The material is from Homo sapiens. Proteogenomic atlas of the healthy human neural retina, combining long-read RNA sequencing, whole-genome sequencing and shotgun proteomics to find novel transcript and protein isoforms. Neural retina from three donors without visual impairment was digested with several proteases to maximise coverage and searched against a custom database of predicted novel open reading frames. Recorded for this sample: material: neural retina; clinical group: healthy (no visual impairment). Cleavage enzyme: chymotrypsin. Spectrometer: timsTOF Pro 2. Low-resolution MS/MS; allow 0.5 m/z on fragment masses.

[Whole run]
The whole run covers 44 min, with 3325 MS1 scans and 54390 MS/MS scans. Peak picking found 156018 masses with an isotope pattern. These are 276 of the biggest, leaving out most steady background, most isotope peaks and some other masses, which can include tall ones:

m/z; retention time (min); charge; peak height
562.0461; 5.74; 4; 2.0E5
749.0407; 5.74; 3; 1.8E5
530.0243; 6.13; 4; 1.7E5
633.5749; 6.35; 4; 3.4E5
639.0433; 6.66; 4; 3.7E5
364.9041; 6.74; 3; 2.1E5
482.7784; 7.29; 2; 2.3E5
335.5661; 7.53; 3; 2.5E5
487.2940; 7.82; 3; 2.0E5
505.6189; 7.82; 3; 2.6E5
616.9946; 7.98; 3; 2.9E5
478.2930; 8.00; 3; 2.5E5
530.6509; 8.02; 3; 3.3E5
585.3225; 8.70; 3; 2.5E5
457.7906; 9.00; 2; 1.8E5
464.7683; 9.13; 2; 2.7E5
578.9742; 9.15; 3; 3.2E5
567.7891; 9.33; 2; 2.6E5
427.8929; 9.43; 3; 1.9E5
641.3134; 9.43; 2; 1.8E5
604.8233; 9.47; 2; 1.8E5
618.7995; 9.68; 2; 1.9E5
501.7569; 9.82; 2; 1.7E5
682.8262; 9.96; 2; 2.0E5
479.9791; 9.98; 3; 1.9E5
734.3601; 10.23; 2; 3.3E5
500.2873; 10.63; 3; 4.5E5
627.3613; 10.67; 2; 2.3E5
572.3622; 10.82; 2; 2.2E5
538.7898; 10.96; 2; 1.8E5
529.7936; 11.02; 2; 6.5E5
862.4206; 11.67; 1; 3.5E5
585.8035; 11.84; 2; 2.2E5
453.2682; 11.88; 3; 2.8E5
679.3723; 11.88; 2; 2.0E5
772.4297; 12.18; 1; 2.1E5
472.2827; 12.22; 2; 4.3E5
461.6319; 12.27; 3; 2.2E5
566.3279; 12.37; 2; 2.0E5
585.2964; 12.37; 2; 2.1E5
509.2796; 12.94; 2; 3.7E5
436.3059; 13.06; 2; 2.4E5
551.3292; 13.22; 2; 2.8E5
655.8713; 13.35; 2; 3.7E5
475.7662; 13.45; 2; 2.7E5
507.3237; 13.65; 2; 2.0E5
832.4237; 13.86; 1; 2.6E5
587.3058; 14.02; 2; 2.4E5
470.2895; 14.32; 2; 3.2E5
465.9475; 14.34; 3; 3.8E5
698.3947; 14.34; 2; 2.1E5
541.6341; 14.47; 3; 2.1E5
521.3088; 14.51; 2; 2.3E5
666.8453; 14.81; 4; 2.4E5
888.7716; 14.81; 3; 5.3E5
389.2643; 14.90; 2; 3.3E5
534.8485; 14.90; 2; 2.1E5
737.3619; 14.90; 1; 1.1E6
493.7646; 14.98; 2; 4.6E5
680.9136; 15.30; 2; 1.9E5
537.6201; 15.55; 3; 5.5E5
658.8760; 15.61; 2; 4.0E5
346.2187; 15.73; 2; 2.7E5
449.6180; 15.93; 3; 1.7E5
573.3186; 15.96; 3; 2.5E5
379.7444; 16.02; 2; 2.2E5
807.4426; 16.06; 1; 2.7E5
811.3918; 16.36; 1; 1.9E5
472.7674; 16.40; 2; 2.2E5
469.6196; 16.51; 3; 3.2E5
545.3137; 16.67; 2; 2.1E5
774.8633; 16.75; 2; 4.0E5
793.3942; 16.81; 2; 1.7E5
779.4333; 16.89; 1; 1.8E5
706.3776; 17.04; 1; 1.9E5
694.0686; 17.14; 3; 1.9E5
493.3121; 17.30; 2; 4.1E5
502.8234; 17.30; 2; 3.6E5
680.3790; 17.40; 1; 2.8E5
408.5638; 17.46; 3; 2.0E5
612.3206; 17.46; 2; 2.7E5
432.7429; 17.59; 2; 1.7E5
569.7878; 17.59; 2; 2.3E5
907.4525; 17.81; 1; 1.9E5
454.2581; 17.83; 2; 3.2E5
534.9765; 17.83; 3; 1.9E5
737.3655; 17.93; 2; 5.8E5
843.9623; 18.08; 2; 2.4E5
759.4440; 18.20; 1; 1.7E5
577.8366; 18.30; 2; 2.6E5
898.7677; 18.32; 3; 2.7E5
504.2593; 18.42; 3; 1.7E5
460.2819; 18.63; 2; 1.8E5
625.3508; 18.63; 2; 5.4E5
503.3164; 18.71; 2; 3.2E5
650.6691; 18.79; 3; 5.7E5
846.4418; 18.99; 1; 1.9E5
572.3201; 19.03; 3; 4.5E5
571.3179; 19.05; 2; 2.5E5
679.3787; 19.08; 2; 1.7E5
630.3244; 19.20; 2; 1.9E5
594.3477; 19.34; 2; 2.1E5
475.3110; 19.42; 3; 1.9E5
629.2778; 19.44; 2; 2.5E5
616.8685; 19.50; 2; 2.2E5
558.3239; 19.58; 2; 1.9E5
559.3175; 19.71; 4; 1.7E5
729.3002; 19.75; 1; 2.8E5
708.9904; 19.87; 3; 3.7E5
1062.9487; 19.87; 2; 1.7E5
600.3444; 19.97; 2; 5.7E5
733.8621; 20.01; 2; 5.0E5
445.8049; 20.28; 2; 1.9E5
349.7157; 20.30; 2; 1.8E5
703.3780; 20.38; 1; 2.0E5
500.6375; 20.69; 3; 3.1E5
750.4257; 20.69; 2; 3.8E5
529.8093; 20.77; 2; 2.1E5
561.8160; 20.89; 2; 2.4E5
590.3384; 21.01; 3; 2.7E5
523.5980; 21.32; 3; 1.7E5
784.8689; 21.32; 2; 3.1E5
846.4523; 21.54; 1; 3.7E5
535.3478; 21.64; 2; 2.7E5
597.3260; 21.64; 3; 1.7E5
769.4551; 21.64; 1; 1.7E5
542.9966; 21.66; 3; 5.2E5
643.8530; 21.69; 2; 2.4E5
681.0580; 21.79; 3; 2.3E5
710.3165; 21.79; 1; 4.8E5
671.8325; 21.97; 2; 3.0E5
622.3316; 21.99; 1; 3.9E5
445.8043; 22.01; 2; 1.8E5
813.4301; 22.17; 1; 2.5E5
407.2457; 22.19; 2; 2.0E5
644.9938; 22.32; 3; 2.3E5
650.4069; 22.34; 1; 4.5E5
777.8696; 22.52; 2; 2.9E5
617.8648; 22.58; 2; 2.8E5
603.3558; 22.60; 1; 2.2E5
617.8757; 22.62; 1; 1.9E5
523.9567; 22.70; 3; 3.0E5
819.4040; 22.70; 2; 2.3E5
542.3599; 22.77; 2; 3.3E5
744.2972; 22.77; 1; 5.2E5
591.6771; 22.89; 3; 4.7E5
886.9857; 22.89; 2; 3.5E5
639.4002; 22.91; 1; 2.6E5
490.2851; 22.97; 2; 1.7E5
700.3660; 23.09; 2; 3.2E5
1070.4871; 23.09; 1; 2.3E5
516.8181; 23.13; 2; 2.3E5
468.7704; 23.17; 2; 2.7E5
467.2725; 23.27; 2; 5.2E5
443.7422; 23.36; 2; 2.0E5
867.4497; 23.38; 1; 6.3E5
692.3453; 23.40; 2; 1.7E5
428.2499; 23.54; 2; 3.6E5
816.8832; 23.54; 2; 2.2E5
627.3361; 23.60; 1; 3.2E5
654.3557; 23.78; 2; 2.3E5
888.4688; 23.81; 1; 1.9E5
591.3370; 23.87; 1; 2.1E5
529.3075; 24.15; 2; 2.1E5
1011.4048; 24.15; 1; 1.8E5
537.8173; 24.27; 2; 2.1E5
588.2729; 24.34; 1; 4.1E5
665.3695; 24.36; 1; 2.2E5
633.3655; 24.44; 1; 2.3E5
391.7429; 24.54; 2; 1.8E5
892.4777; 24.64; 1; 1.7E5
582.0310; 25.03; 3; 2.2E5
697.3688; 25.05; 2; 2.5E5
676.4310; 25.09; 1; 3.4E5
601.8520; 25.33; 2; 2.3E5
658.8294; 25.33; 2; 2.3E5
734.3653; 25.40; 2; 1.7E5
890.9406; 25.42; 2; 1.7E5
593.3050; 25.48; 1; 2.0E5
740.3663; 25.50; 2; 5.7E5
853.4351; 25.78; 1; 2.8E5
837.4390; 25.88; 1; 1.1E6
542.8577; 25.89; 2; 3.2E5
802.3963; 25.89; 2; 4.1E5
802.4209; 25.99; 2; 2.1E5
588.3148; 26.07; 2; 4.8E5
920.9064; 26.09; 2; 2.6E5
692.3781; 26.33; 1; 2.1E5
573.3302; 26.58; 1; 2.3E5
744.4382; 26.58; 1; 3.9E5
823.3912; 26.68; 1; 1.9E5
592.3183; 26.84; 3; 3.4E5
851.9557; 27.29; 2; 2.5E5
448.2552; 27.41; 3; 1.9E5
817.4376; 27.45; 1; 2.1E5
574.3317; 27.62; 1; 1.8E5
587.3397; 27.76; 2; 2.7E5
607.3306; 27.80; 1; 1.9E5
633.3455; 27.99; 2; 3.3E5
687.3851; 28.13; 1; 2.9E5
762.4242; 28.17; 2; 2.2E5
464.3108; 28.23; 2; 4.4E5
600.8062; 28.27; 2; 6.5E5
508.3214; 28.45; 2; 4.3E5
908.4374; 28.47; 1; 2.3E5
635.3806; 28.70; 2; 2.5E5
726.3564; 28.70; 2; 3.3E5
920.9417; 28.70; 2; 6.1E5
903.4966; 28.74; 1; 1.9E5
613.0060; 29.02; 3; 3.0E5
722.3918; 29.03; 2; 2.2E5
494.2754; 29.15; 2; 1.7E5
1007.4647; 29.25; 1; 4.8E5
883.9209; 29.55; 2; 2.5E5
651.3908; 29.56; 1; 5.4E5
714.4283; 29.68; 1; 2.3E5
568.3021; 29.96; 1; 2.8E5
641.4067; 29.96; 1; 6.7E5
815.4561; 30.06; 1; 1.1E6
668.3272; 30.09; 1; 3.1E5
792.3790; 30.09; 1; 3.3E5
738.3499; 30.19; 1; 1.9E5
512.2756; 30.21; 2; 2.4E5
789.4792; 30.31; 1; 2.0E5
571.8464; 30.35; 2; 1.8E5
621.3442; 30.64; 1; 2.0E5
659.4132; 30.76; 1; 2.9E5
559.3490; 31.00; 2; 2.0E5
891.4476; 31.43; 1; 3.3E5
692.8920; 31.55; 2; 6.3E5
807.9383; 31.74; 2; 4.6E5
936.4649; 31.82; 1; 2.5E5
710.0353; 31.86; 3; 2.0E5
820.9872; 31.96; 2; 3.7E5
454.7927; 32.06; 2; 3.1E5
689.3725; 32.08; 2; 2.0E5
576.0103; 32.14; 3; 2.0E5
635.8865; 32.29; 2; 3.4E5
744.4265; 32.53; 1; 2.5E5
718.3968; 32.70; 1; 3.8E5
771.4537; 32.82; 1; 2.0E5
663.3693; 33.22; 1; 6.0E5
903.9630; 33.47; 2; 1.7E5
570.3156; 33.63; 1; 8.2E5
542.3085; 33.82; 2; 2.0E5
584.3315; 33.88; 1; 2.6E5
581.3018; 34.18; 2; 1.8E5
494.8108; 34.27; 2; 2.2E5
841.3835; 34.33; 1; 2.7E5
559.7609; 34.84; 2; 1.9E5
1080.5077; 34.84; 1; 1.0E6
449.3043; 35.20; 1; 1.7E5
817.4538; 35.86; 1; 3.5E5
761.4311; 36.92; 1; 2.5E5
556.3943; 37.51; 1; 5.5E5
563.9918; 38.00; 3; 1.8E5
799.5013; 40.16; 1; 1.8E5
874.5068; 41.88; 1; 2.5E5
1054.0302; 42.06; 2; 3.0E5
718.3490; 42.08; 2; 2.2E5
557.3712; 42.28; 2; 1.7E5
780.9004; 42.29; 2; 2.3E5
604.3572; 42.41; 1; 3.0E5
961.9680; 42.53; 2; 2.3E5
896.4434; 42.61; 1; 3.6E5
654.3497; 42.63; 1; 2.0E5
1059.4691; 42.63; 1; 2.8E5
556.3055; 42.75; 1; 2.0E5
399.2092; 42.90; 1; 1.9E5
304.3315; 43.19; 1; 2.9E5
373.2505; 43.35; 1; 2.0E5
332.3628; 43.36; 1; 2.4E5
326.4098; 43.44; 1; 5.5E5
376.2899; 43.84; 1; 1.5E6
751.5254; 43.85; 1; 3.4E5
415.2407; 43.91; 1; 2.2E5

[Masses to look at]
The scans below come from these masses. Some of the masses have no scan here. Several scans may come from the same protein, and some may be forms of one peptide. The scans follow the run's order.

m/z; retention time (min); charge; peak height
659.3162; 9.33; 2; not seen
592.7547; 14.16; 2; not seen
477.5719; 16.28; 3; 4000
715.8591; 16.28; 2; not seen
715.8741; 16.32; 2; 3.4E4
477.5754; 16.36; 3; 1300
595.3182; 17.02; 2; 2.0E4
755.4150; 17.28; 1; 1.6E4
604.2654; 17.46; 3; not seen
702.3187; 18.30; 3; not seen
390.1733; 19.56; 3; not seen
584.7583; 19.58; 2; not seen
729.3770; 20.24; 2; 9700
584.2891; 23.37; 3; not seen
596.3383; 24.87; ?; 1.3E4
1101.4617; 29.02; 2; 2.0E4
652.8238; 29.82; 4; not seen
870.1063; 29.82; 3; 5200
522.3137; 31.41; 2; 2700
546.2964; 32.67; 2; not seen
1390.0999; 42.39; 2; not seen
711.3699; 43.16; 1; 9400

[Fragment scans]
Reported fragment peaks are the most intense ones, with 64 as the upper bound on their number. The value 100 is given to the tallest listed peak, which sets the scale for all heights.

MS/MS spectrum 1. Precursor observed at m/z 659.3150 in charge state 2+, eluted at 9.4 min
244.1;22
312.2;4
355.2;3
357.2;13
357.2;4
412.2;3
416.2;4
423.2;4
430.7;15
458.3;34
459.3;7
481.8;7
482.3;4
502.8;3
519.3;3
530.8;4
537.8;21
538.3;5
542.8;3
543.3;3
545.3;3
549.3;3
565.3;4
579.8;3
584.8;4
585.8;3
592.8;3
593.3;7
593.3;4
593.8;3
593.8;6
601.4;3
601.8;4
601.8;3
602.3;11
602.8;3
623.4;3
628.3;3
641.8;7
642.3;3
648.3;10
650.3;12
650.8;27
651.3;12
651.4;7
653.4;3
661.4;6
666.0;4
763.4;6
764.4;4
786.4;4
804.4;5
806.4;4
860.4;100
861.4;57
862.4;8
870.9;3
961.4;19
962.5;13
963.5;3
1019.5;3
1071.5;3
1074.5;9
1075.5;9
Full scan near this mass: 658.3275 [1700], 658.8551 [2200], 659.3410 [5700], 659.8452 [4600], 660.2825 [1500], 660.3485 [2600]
Peptide: DQLTPDESKER
Probability: 99%
From: Reticulocalbin-1 (RCN1, Q15293)
Fragment matches:
- y4, 519.3
- y5, 648.3
- y6, 763.4
- y7, 860.4
- y7++, 430.7
- y8, 961.4
- y9, 1074.5
- y9++, 537.8
- y10++, 601.8
- b2, 244.1
- b3, 357.2
- b4, 458.3
- b5-NH3, 538.3
- a6, 642.3
- p-H2O++, 650.3
- b4 13C, 459.3
- y7 13C, 861.4
- y8 13C, 962.5

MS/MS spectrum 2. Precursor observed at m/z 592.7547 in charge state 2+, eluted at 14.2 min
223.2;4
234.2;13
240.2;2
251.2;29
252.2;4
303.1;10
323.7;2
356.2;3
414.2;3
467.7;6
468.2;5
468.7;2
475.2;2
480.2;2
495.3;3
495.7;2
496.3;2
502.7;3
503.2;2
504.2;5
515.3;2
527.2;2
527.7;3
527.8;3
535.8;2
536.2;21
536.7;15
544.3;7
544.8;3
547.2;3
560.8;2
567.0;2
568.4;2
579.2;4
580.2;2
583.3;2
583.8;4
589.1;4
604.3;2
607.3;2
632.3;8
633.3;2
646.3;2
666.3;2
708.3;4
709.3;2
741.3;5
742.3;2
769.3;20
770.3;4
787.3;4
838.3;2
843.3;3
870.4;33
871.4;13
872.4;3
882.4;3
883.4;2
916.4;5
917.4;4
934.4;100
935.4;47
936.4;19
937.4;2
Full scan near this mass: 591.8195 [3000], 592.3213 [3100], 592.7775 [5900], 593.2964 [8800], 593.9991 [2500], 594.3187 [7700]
Peptide: LHPEEFEHM(+15.99)
Probability: 98%
From: Reticulocalbin-1 (RCN1, Q15293)
Fragment matches:
- y2, 303.1
- y4, 579.2
- y5, 708.3
- y7, 934.4
- y8++, 536.2
- b2, 251.2
- b7, 882.4
- y3-H2O, 414.2
- y7-H2O, 916.4
- b2-NH3, 234.2
- a2, 223.2
- b7 13C, 883.4
- y7-H2O 13C, 917.4
- y7 13C, 935.4

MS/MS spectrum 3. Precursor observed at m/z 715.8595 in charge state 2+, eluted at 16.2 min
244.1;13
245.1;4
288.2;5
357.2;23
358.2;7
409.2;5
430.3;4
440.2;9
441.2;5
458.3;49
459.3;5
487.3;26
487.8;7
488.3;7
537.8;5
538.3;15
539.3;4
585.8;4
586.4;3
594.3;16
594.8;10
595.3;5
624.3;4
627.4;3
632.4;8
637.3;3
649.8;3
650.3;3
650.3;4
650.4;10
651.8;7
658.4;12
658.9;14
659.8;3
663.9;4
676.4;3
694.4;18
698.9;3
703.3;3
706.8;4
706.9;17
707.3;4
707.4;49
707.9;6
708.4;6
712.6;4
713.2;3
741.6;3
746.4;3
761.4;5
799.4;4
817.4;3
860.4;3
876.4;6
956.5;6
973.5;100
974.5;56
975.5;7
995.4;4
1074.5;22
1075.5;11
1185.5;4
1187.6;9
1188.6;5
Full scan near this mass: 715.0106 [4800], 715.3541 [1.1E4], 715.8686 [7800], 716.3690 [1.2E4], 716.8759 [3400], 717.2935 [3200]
Against scan 1, this peptide measures about 113.09 Da heavier. Shared peaks include that scan's b2, b3 and b4. Shifted by that mass, divided by the ion's charge: scan 1's y4 to 632.4 (y5 here), y5 to 761.4 (y6 here), y6 to 876.4 (y7 here), y7 to 973.5 (y8 here), y7++ to 487.3 (y8++ here).
Peptide: DQLTPDESKERL
Probability: 99%
From: Reticulocalbin-1 (RCN1, Q15293)
Fragment matches:
- y2, 288.2
- y5, 632.4
- y6, 761.4
- y7, 876.4
- y8, 973.5
- y8++, 487.3
- y9, 1074.5
- y9++, 537.8
- y10, 1187.6
- y10++, 594.3
- y11++, 658.4
- b2, 244.1
- b3, 357.2
- b4, 458.3
- b7, 799.4
- b11++, 650.4
- y8-NH3, 956.5
- b4-H2O, 440.2
- b5-NH3, 538.3
- a4, 430.3
- p-H2O++, 706.9
- b3 13C, 358.2
- b4 13C, 459.3
- b5-NH3 13C, 539.3
- y8 13C, 974.5
- y9 13C, 1075.5
- y10 13C, 1188.6

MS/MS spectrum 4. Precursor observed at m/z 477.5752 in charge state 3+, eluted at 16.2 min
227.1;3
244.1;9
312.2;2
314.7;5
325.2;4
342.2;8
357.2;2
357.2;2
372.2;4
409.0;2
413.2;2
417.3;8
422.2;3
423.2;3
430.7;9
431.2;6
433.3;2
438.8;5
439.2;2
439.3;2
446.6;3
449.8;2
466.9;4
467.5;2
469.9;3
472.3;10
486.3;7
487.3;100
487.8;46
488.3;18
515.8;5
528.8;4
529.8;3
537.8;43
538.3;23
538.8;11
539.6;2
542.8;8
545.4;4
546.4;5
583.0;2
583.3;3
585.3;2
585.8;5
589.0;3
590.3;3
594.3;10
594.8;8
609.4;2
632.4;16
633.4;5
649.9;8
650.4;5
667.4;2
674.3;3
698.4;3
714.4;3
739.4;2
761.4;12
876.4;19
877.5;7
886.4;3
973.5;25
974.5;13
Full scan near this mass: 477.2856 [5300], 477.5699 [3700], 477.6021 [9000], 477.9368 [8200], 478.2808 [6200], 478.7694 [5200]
The same neutral mass as scan 3, at another charge and at about the same time. Recurring here: that scan's b3, y5, y6, y7, y8, y8++, y9++ and y10++.
Peptide: DQLTPDESKERL
Probability: 99%
From: Reticulocalbin-1 (RCN1, Q15293)
Fragment matches:
- y3, 417.3
- y4, 545.4
- y5, 632.4
- y6, 761.4
- y7, 876.4
- y7++, 438.8
- y8, 973.5
- y8++, 487.3
- y9++, 537.8
- y10++, 594.3
- b2, 244.1
- b3, 357.2
- b8, 886.4
- b2-NH3, 227.1
- y5 13C, 633.4
- y7 13C, 877.5
- y8 13C, 974.5

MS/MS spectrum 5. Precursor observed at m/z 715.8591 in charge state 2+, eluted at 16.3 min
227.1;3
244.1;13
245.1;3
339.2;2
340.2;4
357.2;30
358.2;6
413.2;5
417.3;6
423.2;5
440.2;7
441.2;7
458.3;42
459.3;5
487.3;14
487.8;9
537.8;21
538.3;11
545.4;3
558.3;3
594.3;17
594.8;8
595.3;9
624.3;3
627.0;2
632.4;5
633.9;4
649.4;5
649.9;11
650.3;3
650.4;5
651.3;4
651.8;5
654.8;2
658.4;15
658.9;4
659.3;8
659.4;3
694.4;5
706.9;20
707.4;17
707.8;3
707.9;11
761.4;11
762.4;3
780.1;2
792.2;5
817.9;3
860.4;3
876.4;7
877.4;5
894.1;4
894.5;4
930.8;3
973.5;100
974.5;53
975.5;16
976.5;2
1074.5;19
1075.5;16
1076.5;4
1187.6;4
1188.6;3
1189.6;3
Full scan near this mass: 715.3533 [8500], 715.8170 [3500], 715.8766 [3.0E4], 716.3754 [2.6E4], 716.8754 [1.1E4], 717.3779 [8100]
The same neutral mass as scan 4, in a different charge state and at about the same time. Shared peaks include scan 4's y4, y5, y6, y7, y8, y8++, y9++ and y10++.
Peptide: DQLTPDESKERL
Probability: 99%
From: Reticulocalbin-1 (RCN1, Q15293)
Fragment matches:
- y3, 417.3
- y4, 545.4
- y5, 632.4
- y6, 761.4
- y7, 876.4
- y8, 973.5
- y8++, 487.3
- y9, 1074.5
- y9++, 537.8
- y10, 1187.6
- y10++, 594.3
- y11++, 658.4
- b2, 244.1
- b3, 357.2
- b4, 458.3
- b2-NH3, 227.1
- b3-H2O, 339.2
- b3-NH3, 340.2
- b4-H2O, 440.2
- b4-NH3, 441.2
- b5-NH3, 538.3
- p-H2O++, 706.9
- b3 13C, 358.2
- b4 13C, 459.3
- y6 13C, 762.4
- y8 13C, 974.5
- y9 13C, 1075.5
- y10 13C, 1188.6

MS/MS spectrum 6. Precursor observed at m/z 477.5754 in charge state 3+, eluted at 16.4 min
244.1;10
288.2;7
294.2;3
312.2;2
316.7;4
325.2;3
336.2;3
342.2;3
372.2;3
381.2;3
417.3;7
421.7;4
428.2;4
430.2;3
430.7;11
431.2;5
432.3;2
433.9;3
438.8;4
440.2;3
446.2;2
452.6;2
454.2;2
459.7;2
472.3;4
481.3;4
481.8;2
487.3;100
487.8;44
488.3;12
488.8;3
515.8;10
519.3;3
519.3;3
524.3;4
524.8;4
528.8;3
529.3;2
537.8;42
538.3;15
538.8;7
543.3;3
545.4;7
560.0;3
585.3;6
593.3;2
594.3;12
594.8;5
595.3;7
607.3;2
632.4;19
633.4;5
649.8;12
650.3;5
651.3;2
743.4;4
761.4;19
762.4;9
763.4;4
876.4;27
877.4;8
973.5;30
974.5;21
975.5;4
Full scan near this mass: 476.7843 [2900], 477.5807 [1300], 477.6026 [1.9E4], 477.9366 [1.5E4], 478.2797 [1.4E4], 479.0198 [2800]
The same neutral mass as scan 3, at another charge and at about the same time. Shared peaks include that scan's y2, y5, y6, y7, y8, y8++, y9++ and y10++.
Peptide: DQLTPDESKERL
Probability: 99%
From: Reticulocalbin-1 (RCN1, Q15293)
Fragment matches:
- y2, 288.2
- y3, 417.3
- y4, 545.4
- y5, 632.4
- y6, 761.4
- y6++, 381.2
- y7, 876.4
- y7++, 438.8
- y8, 973.5
- y8++, 487.3
- y9++, 537.8
- y10++, 594.3
- b2, 244.1
- b4-H2O, 440.2
- y5 13C, 633.4
- y6 13C, 762.4
- y7 13C, 877.4
- y8 13C, 974.5

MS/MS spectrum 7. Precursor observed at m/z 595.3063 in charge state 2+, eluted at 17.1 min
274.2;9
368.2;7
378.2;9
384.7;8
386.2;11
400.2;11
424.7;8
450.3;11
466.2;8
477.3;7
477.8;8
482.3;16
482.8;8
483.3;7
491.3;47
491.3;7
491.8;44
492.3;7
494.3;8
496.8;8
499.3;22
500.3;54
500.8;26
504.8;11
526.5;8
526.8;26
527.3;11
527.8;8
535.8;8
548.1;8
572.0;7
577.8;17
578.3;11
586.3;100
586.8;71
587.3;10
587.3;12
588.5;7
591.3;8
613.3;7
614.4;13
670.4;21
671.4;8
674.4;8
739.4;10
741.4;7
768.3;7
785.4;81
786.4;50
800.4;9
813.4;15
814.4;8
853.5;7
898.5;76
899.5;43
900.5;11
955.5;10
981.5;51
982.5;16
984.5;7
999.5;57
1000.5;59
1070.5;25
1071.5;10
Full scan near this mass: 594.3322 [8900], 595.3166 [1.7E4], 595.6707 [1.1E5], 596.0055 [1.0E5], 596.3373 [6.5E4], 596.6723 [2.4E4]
Peptide: KAADLNGDLTAT
Probability: 99%
From: Reticulocalbin-1 (RCN1, Q15293)
Fragment matches:
- b4, 386.2
- b5, 499.3
- b6, 613.3
- b7, 670.4
- b8, 785.4
- b9, 898.5
- b10, 999.5
- b10++, 500.3
- b11, 1070.5
- b11++, 535.8
- y3-H2O, 274.2
- y7-NH3, 674.4
- b4-H2O, 368.2
- b5-NH3, 482.3
- b8-NH3, 768.3
- b10-H2O, 981.5
- p-H2O++, 586.3
- b7 13C, 671.4
- b8 13C, 786.4
- b9 13C, 899.5
- b11 13C, 1071.5

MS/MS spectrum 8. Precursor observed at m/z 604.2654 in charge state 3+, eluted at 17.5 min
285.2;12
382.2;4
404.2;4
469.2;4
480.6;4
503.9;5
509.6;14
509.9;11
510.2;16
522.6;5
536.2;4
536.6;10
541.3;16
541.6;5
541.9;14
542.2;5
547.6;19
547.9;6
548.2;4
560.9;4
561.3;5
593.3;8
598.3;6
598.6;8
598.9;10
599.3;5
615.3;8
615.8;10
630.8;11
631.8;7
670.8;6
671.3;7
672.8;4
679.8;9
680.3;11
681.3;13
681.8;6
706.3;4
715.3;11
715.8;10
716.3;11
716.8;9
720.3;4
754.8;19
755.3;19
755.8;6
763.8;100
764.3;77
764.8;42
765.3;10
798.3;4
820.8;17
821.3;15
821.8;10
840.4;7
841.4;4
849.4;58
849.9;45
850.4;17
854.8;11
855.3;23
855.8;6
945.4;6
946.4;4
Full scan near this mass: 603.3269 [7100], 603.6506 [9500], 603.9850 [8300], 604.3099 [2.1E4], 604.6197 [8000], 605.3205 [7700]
Peptide: LGNPAEFHDSSDHHTF
Probability: 99%
From: Reticulocalbin-1 (RCN1, Q15293)
Fragment matches:
- y3, 404.2
- y4, 541.3
- y8, 945.4
- y9++, 541.9
- y10++, 615.3
- y11++, 679.8
- y12++, 715.3
- y13++, 763.8
- y14++, 820.8
- y15++, 849.4
- b3, 285.2
- b4, 382.2
- y13-H2O++, 754.8
- y8 13C, 946.4

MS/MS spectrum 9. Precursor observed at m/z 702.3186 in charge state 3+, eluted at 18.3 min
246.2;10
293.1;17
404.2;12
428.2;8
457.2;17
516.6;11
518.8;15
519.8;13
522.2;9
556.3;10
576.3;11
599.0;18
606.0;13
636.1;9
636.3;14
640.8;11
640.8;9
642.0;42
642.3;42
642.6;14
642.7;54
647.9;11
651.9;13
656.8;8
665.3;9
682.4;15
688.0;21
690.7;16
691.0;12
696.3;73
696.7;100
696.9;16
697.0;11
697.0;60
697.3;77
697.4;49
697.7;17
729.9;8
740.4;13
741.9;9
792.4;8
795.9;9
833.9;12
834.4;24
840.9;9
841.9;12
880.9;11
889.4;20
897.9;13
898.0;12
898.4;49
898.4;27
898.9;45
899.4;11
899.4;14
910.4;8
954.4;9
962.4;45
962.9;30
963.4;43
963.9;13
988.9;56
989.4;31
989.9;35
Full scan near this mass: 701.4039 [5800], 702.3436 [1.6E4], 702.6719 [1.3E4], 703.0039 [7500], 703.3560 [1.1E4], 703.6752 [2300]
Peptide: KDYDRDKDDKISWEEY
Probability: 99%
From: Reticulocalbin-1 (RCN1, Q15293)
Fragment matches:
- y7, 954.4
- y10++, 656.8
- y12++, 792.4
- y15++, 988.9
- b4, 522.2
- b8++, 518.8
- b9++, 576.3
- b11++, 697.3
- b12++, 740.4
- b14++, 898.4
- b15++, 962.4
- b15+++, 642.3
- y2-H2O, 293.1
- p-H2O+++, 696.3

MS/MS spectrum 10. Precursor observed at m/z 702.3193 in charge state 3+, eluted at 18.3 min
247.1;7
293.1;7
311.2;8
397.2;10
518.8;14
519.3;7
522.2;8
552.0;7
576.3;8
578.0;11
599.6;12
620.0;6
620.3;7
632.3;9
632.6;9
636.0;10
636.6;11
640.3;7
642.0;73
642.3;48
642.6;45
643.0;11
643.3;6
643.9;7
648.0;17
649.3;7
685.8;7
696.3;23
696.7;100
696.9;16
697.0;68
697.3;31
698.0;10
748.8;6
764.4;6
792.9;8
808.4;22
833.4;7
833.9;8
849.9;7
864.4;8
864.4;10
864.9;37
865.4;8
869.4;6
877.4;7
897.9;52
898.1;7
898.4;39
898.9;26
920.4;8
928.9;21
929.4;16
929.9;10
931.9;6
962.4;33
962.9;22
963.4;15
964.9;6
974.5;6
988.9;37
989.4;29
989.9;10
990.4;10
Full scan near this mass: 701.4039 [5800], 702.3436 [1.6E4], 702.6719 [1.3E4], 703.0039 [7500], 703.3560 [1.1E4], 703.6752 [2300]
The same precursor as scan 9 and at about the same time. The peaks in common include scan 9's b4, b8++, b9++, b11++, b14++, b15++, b15+++ and y15++.
Peptide: KDYDRDKDDKISWEEY
Probability: 99%
From: Reticulocalbin-1 (RCN1, Q15293)
Fragment matches:
- y2, 311.2
- y13++, 849.9
- y15++, 988.9
- b4, 522.2
- b6++, 397.2
- b8++, 518.8
- b9++, 576.3
- b10++, 640.3
- b11++, 697.0
- b13++, 833.4
- b14++, 897.9
- b15++, 962.4
- b15+++, 642.0
- y2-H2O, 293.1
- y6-H2O, 808.4
- y10-H2O++, 648.0

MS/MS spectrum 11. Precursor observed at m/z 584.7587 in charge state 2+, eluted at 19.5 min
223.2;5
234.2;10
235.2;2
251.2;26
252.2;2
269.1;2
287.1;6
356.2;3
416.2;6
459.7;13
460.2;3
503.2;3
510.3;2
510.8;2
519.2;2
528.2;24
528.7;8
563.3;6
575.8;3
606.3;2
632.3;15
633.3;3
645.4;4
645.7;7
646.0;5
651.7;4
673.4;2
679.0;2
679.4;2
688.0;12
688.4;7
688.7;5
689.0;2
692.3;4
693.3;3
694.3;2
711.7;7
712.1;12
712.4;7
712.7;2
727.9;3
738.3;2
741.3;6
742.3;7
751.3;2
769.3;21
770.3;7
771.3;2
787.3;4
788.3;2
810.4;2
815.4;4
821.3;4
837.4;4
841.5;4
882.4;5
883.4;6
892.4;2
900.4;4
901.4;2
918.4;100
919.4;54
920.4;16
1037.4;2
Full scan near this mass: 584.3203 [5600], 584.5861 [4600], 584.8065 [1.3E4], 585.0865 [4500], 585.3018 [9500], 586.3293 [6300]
Relative to scan 2, the neutral mass is about 15.99 Da lighter. The peaks in common include that scan's b2 and b7. Moved by the same mass, divided by the ion's charge: that scan's y2 to 287.1, y4 to 563.3, y5 to 692.3, y7 to 918.4, y8++ to 528.2.
Peptide: LHPEEFEHM
Probability: 99%
From: Reticulocalbin-1 (RCN1, Q15293)
Fragment matches:
- y2, 287.1
- y3, 416.2
- y4, 563.3
- y5, 692.3
- y6, 821.3
- y7, 918.4
- y7++, 459.7
- y8++, 528.2
- b2, 251.2
- b5, 606.3
- b7, 882.4
- y7-H2O, 900.4
- y8-H2O, 1037.4
- b2-NH3, 234.2
- a2, 223.2
- p-H2O++, 575.8
- y7-H2O 13C, 901.4
- y7 13C, 919.4

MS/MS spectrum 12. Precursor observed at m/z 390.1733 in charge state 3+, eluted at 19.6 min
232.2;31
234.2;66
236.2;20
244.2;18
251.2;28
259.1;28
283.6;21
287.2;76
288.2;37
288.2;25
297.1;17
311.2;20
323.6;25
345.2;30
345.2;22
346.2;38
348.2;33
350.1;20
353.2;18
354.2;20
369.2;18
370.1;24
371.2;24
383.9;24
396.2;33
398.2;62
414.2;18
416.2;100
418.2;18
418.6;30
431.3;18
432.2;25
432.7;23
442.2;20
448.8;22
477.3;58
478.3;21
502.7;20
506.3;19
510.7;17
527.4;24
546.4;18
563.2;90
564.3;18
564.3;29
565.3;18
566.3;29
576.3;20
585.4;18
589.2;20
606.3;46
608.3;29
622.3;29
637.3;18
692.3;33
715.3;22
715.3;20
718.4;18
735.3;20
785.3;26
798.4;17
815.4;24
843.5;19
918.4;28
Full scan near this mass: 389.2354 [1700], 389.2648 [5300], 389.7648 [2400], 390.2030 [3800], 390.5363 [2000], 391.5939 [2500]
Same neutral mass as scan 11, at another charge and at about the same time. Recurring here: scan 11's b2, b5, y2, y3, y4, y5 and y7.
Peptide: LHPEEFEHM
Probability: 99%
From: Reticulocalbin-1 (RCN1, Q15293)
Fragment matches:
- y2, 287.2
- y3, 416.2
- y4, 563.2
- y5, 692.3
- y7, 918.4
- b2, 251.2
- b3, 348.2
- b4, 477.3
- b5, 606.3
- b8++, 510.7
- b4 13C, 478.3
- y4 13C, 564.3

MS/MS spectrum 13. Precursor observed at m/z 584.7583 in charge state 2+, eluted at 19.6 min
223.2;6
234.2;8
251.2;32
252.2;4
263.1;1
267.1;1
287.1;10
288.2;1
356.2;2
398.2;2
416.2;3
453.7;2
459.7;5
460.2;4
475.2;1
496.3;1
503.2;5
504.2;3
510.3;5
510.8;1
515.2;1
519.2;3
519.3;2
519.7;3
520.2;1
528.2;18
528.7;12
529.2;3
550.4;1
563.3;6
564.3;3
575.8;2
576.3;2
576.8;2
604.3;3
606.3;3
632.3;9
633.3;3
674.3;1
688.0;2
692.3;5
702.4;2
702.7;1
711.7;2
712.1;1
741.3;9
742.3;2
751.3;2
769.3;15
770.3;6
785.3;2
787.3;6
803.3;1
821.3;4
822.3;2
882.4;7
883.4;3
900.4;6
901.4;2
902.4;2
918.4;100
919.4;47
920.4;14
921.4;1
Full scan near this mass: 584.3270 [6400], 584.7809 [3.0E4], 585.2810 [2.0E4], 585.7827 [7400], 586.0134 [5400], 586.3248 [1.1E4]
The same precursor as scan 11 and at about the same time. The peaks in common include scan 11's y2, y3, y4, y5, y6, y7, y7++ and y8++.
Peptide: LHPEEFEHM
Probability: 99%
From: Reticulocalbin-1 (RCN1, Q15293)
Fragment matches:
- y2, 287.1
- y3, 416.2
- y4, 563.3
- y5, 692.3
- y6, 821.3
- y7, 918.4
- y7++, 459.7
- y8++, 528.2
- b2, 251.2
- b5, 606.3
- b7, 882.4
- y7-H2O, 900.4
- b2-NH3, 234.2
- a2, 223.2
- p-H2O++, 575.8
- y6 13C, 822.3
- b7 13C, 883.4
- y7-H2O 13C, 901.4
- y7 13C, 919.4

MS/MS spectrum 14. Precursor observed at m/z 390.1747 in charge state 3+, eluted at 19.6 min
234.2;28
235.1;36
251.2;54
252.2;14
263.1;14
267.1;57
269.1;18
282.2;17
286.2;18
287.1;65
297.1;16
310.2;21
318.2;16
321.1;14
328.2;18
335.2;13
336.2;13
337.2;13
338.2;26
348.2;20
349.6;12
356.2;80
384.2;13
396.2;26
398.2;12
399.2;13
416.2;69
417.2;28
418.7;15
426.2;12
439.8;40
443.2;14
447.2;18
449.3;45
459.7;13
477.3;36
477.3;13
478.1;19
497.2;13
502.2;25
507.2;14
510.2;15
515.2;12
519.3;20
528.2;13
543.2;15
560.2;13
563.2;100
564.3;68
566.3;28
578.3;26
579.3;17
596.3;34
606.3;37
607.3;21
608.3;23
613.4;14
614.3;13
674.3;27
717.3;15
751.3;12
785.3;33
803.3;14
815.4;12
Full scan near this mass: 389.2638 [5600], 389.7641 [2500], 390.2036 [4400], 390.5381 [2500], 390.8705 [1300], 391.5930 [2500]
The same neutral mass as scan 13, at another charge and at about the same time. Shared peaks include that scan's b2, b5, y2, y3, y4, y7++ and y8++.
Peptide: LHPEEFEHM
Probability: 99%
From: Reticulocalbin-1 (RCN1, Q15293)
Fragment matches:
- y2, 287.1
- y3, 416.2
- y4, 563.2
- y4++, 282.2
- y7++, 459.7
- y8++, 528.2
- b2, 251.2
- b3, 348.2
- b4, 477.3
- b5, 606.3
- b8++, 510.2
- y2-H2O, 269.1
- y3-H2O, 398.2

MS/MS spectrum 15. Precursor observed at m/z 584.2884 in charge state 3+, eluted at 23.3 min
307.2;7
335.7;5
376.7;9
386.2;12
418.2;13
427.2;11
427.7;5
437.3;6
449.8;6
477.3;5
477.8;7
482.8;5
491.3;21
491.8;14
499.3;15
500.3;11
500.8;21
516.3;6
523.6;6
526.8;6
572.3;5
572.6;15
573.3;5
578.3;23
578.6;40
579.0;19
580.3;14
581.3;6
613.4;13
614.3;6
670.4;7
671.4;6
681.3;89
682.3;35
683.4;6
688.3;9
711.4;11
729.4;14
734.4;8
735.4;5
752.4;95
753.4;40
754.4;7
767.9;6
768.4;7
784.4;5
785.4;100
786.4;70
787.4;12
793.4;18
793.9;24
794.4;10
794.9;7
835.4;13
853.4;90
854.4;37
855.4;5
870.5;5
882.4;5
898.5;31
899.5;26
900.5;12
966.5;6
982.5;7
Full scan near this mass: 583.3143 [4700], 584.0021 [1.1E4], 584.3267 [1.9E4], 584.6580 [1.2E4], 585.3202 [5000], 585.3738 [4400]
Compared with scan 7, this peptide measures about 561.25 Da heavier. Shared peaks include scan 7's b4, b5, b6, b7, b8 and b9.
Peptide: KAADLNGDLTATREEF
Probability: 99%
From: Reticulocalbin-1 (RCN1, Q15293)
Fragment matches:
- y4, 580.3
- y5, 681.3
- y6, 752.4
- y6++, 376.7
- y7, 853.4
- y7++, 427.2
- y8, 966.5
- b4, 386.2
- b5, 499.3
- b6, 613.4
- b6++, 307.2
- b7, 670.4
- b7++, 335.7
- b8, 785.4
- b9, 898.5
- b9++, 449.8
- b15++, 793.4
- y6-H2O, 734.4
- y7-H2O, 835.4
- b10-NH3, 982.5
- b10-H2O++, 491.3
- b11-H2O++, 526.8
- p-H2O+++, 578.6
- y4 13C, 581.3
- b6 13C, 614.3
- y5 13C, 682.3
- y6 13C, 753.4
- y7 13C, 854.4

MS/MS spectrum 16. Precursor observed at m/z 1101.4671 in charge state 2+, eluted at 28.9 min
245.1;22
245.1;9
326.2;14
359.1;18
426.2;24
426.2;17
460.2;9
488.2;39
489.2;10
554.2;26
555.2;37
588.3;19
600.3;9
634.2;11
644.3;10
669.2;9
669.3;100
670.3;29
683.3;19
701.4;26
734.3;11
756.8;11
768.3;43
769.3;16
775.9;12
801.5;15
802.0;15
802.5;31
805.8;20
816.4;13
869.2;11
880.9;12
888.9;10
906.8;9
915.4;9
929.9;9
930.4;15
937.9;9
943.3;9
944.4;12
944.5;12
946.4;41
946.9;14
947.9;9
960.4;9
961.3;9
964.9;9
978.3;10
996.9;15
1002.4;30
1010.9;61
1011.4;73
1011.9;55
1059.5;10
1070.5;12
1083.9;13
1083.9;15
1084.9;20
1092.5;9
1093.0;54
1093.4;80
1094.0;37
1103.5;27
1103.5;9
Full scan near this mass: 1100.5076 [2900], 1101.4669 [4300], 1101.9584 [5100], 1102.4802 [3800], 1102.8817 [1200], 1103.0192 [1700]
Peptide: ETLEDIDKNGDGFVDQDEY
Probability: 99%
From: Reticulocalbin-1 (RCN1, Q15293)
Fragment matches:
- y3, 426.2
- y4, 554.2
- y5, 669.3
- y6, 768.3
- y7, 915.4
- y16++, 929.9
- b5, 588.3
- b6, 701.4
- b7, 816.4
- b8, 944.5
- b17++, 946.4
- b18++, 1010.9
- y9-NH3, 1070.5
- b3-H2O, 326.2
- b6-H2O, 683.3
- p-H2O++, 1093.0
- p-NH3++, 1093.4
- y5 13C, 670.3
- y6 13C, 769.3

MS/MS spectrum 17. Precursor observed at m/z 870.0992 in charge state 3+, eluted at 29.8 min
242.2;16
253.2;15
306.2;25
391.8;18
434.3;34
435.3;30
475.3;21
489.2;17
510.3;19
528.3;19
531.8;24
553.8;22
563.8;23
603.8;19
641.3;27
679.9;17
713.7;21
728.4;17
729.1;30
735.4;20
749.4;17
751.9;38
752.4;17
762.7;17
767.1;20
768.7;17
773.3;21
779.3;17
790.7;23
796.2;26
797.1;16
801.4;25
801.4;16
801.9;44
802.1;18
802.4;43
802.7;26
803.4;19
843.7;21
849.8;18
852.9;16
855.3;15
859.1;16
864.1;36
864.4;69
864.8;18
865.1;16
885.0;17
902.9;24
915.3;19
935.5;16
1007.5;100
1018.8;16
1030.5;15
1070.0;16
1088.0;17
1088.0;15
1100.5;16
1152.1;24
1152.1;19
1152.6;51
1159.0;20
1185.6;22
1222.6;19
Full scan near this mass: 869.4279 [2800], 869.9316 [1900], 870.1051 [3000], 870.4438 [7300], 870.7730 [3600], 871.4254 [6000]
Peptide: GKIVDRIDNDGDGFVTTEELKTW
Probability: 90%
From: Reticulocalbin-1 (RCN1, Q15293)
Fragment matches:
- y2, 306.2
- y3, 434.3
- y8, 1007.5
- y9++, 553.8
- y12++, 713.7
- b7++, 391.8
- b10++, 563.8
- b14++, 751.9
- b15++, 801.4
- b17++, 902.9
- b20++, 1088.0
- b21++, 1152.6
- b22+++, 802.4
- p-H2O+++, 864.4

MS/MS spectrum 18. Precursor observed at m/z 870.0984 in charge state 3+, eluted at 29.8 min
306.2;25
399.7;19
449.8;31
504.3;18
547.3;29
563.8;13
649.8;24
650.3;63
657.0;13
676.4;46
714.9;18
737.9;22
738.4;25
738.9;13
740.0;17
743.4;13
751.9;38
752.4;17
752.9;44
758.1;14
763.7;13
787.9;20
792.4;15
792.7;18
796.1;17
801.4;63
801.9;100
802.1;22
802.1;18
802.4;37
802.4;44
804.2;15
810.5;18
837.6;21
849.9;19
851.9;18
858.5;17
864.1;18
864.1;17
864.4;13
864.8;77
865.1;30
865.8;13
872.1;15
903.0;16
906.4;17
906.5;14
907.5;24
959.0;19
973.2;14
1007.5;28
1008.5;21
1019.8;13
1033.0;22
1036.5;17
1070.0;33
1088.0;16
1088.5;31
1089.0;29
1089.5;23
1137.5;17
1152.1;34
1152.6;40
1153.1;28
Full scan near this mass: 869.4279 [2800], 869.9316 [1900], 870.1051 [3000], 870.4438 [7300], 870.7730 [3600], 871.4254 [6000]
The same precursor as scan 17 and at about the same time. The peaks in common include that scan's b10++, b14++, b15++, b20++, b21++, b22+++, y2 and y8.
Peptide: GKIVDRIDNDGDGFVTTEELKTW
Probability: 90%
From: Reticulocalbin-1 (RCN1, Q15293)
Fragment matches:
- y2, 306.2
- y4, 547.3
- y5, 676.4
- y7, 906.4
- y8, 1007.5
- y8++, 504.3
- y19+++, 737.9
- b10++, 563.8
- b12++, 649.8
- b14++, 751.9
- b15++, 801.4
- b16++, 851.9
- b20++, 1088.5
- b21++, 1152.6
- b22+++, 802.4
- p-H2O+++, 864.1
- y8 13C, 1008.5

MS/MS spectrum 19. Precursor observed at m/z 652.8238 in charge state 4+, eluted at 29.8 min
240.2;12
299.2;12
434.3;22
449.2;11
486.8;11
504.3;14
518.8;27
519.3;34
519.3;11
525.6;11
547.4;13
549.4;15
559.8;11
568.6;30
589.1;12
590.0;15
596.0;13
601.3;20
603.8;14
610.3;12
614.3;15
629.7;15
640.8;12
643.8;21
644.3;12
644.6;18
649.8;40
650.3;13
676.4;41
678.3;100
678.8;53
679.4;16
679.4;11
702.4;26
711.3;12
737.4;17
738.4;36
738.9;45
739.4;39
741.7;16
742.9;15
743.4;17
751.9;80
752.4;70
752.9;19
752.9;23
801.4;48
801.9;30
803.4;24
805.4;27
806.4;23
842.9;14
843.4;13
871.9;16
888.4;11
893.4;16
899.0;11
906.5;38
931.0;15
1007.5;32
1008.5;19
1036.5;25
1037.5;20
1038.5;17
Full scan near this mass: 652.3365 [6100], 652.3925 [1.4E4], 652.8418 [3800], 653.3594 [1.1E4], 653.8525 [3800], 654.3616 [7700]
Same neutral mass as scan 18, at another charge and at about the same time. The peaks in common include that scan's b12++, b14++, b15++, y4, y5, y7, y8 and y8++.
Peptide: GKIVDRIDNDGDGFVTTEELKTW
Probability: 99%
From: Reticulocalbin-1 (RCN1, Q15293)
Fragment matches:
- y3, 434.3
- y4, 547.4
- y5, 676.4
- y6, 805.4
- y7, 906.5
- y8, 1007.5
- y8++, 504.3
- b3, 299.2
- b8++, 449.2
- b12++, 649.8
- b13++, 678.3
- b14++, 751.9
- b15++, 801.4
- y7-H2O, 888.4
- b12-H2O++, 640.8
- y8 13C, 1008.5

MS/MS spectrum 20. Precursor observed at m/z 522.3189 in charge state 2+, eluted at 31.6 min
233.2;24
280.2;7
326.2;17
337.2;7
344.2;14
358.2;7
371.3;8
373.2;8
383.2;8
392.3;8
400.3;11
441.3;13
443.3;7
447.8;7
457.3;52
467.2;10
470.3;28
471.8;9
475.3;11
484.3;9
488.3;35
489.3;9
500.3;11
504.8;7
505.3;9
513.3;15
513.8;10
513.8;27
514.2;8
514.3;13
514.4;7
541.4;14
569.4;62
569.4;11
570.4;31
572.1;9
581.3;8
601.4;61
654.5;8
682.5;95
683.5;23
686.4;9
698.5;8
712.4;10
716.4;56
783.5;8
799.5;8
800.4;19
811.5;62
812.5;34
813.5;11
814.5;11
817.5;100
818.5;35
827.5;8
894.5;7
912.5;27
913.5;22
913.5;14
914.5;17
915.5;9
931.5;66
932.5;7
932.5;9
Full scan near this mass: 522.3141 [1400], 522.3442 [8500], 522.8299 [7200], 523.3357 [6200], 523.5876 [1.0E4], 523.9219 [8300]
Peptide: KEIVVLETL
Probability: 99%
From: Reticulocalbin-1 (RCN1, Q15293)
Fragment matches:
- y2, 233.2
- y4, 475.3
- b3, 371.3
- b4, 470.3
- b5, 569.4
- b6, 682.5
- b7, 811.5
- b8, 912.5
- y3-H2O, 344.2
- b8-H2O, 894.5
- a5, 541.4
- a6, 654.5
- a7, 783.5
- p-H2O++, 513.3
- b6 13C, 683.5
- b7 13C, 812.5

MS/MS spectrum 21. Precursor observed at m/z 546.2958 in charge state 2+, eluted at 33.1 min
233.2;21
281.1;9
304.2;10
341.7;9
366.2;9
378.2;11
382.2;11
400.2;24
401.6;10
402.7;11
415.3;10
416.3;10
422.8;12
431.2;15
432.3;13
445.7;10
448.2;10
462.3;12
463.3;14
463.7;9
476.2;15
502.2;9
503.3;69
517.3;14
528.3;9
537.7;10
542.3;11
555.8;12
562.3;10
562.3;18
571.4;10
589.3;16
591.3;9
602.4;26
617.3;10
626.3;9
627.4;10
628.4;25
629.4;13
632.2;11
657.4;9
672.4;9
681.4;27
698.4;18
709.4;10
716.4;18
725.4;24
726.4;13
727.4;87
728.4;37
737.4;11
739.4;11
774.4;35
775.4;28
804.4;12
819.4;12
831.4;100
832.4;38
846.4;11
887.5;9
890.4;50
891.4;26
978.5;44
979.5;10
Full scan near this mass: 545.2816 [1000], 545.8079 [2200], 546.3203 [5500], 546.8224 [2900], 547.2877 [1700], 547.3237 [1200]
Peptide: IFDNVAKVW
Probability: 99%
From: Reticulocalbin-1 (RCN1, Q15293)
Fragment matches:
- y2, 304.2
- y3, 432.3
- y4, 503.3
- y5, 602.4
- y6, 716.4
- y7, 831.4
- y7++, 416.3
- y8, 978.5
- b5, 589.3
- b8, 887.5
- y3-NH3, 415.3
- b5-H2O, 571.4
- a2, 233.2
- y7 13C, 832.4
- y8 13C, 979.5

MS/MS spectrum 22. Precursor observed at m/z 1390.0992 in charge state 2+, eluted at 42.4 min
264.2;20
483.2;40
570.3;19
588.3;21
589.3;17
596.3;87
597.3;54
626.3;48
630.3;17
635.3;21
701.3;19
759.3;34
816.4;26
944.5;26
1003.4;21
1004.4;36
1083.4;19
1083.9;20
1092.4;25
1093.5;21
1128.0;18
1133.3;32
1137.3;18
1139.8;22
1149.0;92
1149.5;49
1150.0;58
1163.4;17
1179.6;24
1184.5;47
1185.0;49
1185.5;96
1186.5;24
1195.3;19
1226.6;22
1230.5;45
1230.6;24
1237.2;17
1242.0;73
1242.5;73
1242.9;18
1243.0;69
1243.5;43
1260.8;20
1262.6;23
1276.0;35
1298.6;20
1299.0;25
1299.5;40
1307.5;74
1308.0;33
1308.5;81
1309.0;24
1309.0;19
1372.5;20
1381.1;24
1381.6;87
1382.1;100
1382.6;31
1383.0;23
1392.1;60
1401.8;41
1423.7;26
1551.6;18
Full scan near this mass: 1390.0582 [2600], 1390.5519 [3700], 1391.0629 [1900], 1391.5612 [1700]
Against scan 16, this peptide measures about 577.26 Da heavier. The peaks in common include scan 16's b5, b6, b7 and b8. Shifted by that mass: scan 16's y3 to 1003.4 (y8 here).
Peptide: ETLEDIDKNGDGFVDQDEYIADMF
Probability: 99%
From: Reticulocalbin-1 (RCN1, Q15293)
Fragment matches:
- y4, 483.2
- y5, 596.3
- y6, 759.3
- y8, 1003.4
- b5, 588.3
- b6, 701.3
- b7, 816.4
- b8, 944.5
- b11, 1230.5
- b19++, 1092.4
- b20++, 1149.0
- b21++, 1184.5
- b22++, 1242.0
- b23++, 1307.5
- b5-H2O, 570.3
- p-H2O++, 1381.1

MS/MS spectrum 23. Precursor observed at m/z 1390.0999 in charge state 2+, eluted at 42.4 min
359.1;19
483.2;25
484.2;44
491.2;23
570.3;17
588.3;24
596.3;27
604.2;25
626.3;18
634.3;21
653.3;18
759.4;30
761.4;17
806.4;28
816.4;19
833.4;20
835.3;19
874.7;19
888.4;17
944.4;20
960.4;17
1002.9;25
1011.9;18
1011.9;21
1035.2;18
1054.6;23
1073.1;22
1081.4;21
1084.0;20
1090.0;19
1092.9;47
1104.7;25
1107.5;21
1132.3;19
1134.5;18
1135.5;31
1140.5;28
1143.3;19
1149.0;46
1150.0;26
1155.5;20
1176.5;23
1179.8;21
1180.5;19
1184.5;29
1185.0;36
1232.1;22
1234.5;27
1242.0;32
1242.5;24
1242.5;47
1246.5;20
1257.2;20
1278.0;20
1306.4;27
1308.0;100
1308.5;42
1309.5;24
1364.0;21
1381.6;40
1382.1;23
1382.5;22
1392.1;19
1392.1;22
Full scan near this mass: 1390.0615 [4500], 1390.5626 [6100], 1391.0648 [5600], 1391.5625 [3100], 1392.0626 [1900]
Same precursor as scan 22 and at about the same time. The peaks in common include scan 22's b8, b19++, b20++, b21++, b23++, y4, y5 and y6.
Peptide: ETLEDIDKNGDGFVDQDEYIADMF
Probability: 99%
From: Reticulocalbin-1 (RCN1, Q15293)
Fragment matches:
- y4, 483.2
- y5, 596.3
- y6, 759.4
- y7, 888.4
- y10, 1246.5
- b5, 588.3
- b7, 816.4
- b8, 944.4
- b19++, 1092.9
- b20++, 1149.0
- b21++, 1185.0
- b22++, 1242.5
- b23++, 1308.0
- b5-H2O, 570.3

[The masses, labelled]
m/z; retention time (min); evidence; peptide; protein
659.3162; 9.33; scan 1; DQLTPDESKER; RCN1
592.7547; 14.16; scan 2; LHPEEFEHM(+15.99); RCN1
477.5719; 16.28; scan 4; DQLTPDESKERL; RCN1
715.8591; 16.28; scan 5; DQLTPDESKERL; RCN1
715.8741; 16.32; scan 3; DQLTPDESKERL; RCN1
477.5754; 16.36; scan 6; DQLTPDESKERL; RCN1
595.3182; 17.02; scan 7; KAADLNGDLTAT; RCN1
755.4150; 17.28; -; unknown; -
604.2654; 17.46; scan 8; LGNPAEFHDSSDHHTF; RCN1
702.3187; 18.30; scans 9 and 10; KDYDRDKDDKISWEEY; RCN1
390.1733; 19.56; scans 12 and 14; LHPEEFEHM; RCN1
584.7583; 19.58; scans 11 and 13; LHPEEFEHM; RCN1
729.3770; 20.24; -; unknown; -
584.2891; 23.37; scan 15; KAADLNGDLTATREEF; RCN1
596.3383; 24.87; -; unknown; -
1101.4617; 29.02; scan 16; ETLEDIDKNGDGFVDQDEY; RCN1
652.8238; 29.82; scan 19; GKIVDRIDNDGDGFVTTEELKTW; RCN1
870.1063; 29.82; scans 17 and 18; GKIVDRIDNDGDGFVTTEELKTW; RCN1
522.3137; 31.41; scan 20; KEIVVLETL; RCN1
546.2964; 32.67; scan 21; IFDNVAKVW; RCN1
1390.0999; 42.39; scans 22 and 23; ETLEDIDKNGDGFVDQDEYIADMF; RCN1
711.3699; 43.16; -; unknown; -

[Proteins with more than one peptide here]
- Scans 1, 2, 3, 4, 5, 6, 7, 8, 9, 10, 11, 12, 13, 14, 15, 16, 17, 18, 19, 20, 21, 22 and 23: 12 peptides of Reticulocalbin-1 (RCN1, Q15293). These scans cover residues 73-107, 116-140, 149-164, 176-191 and 195-233 of its 331 residues.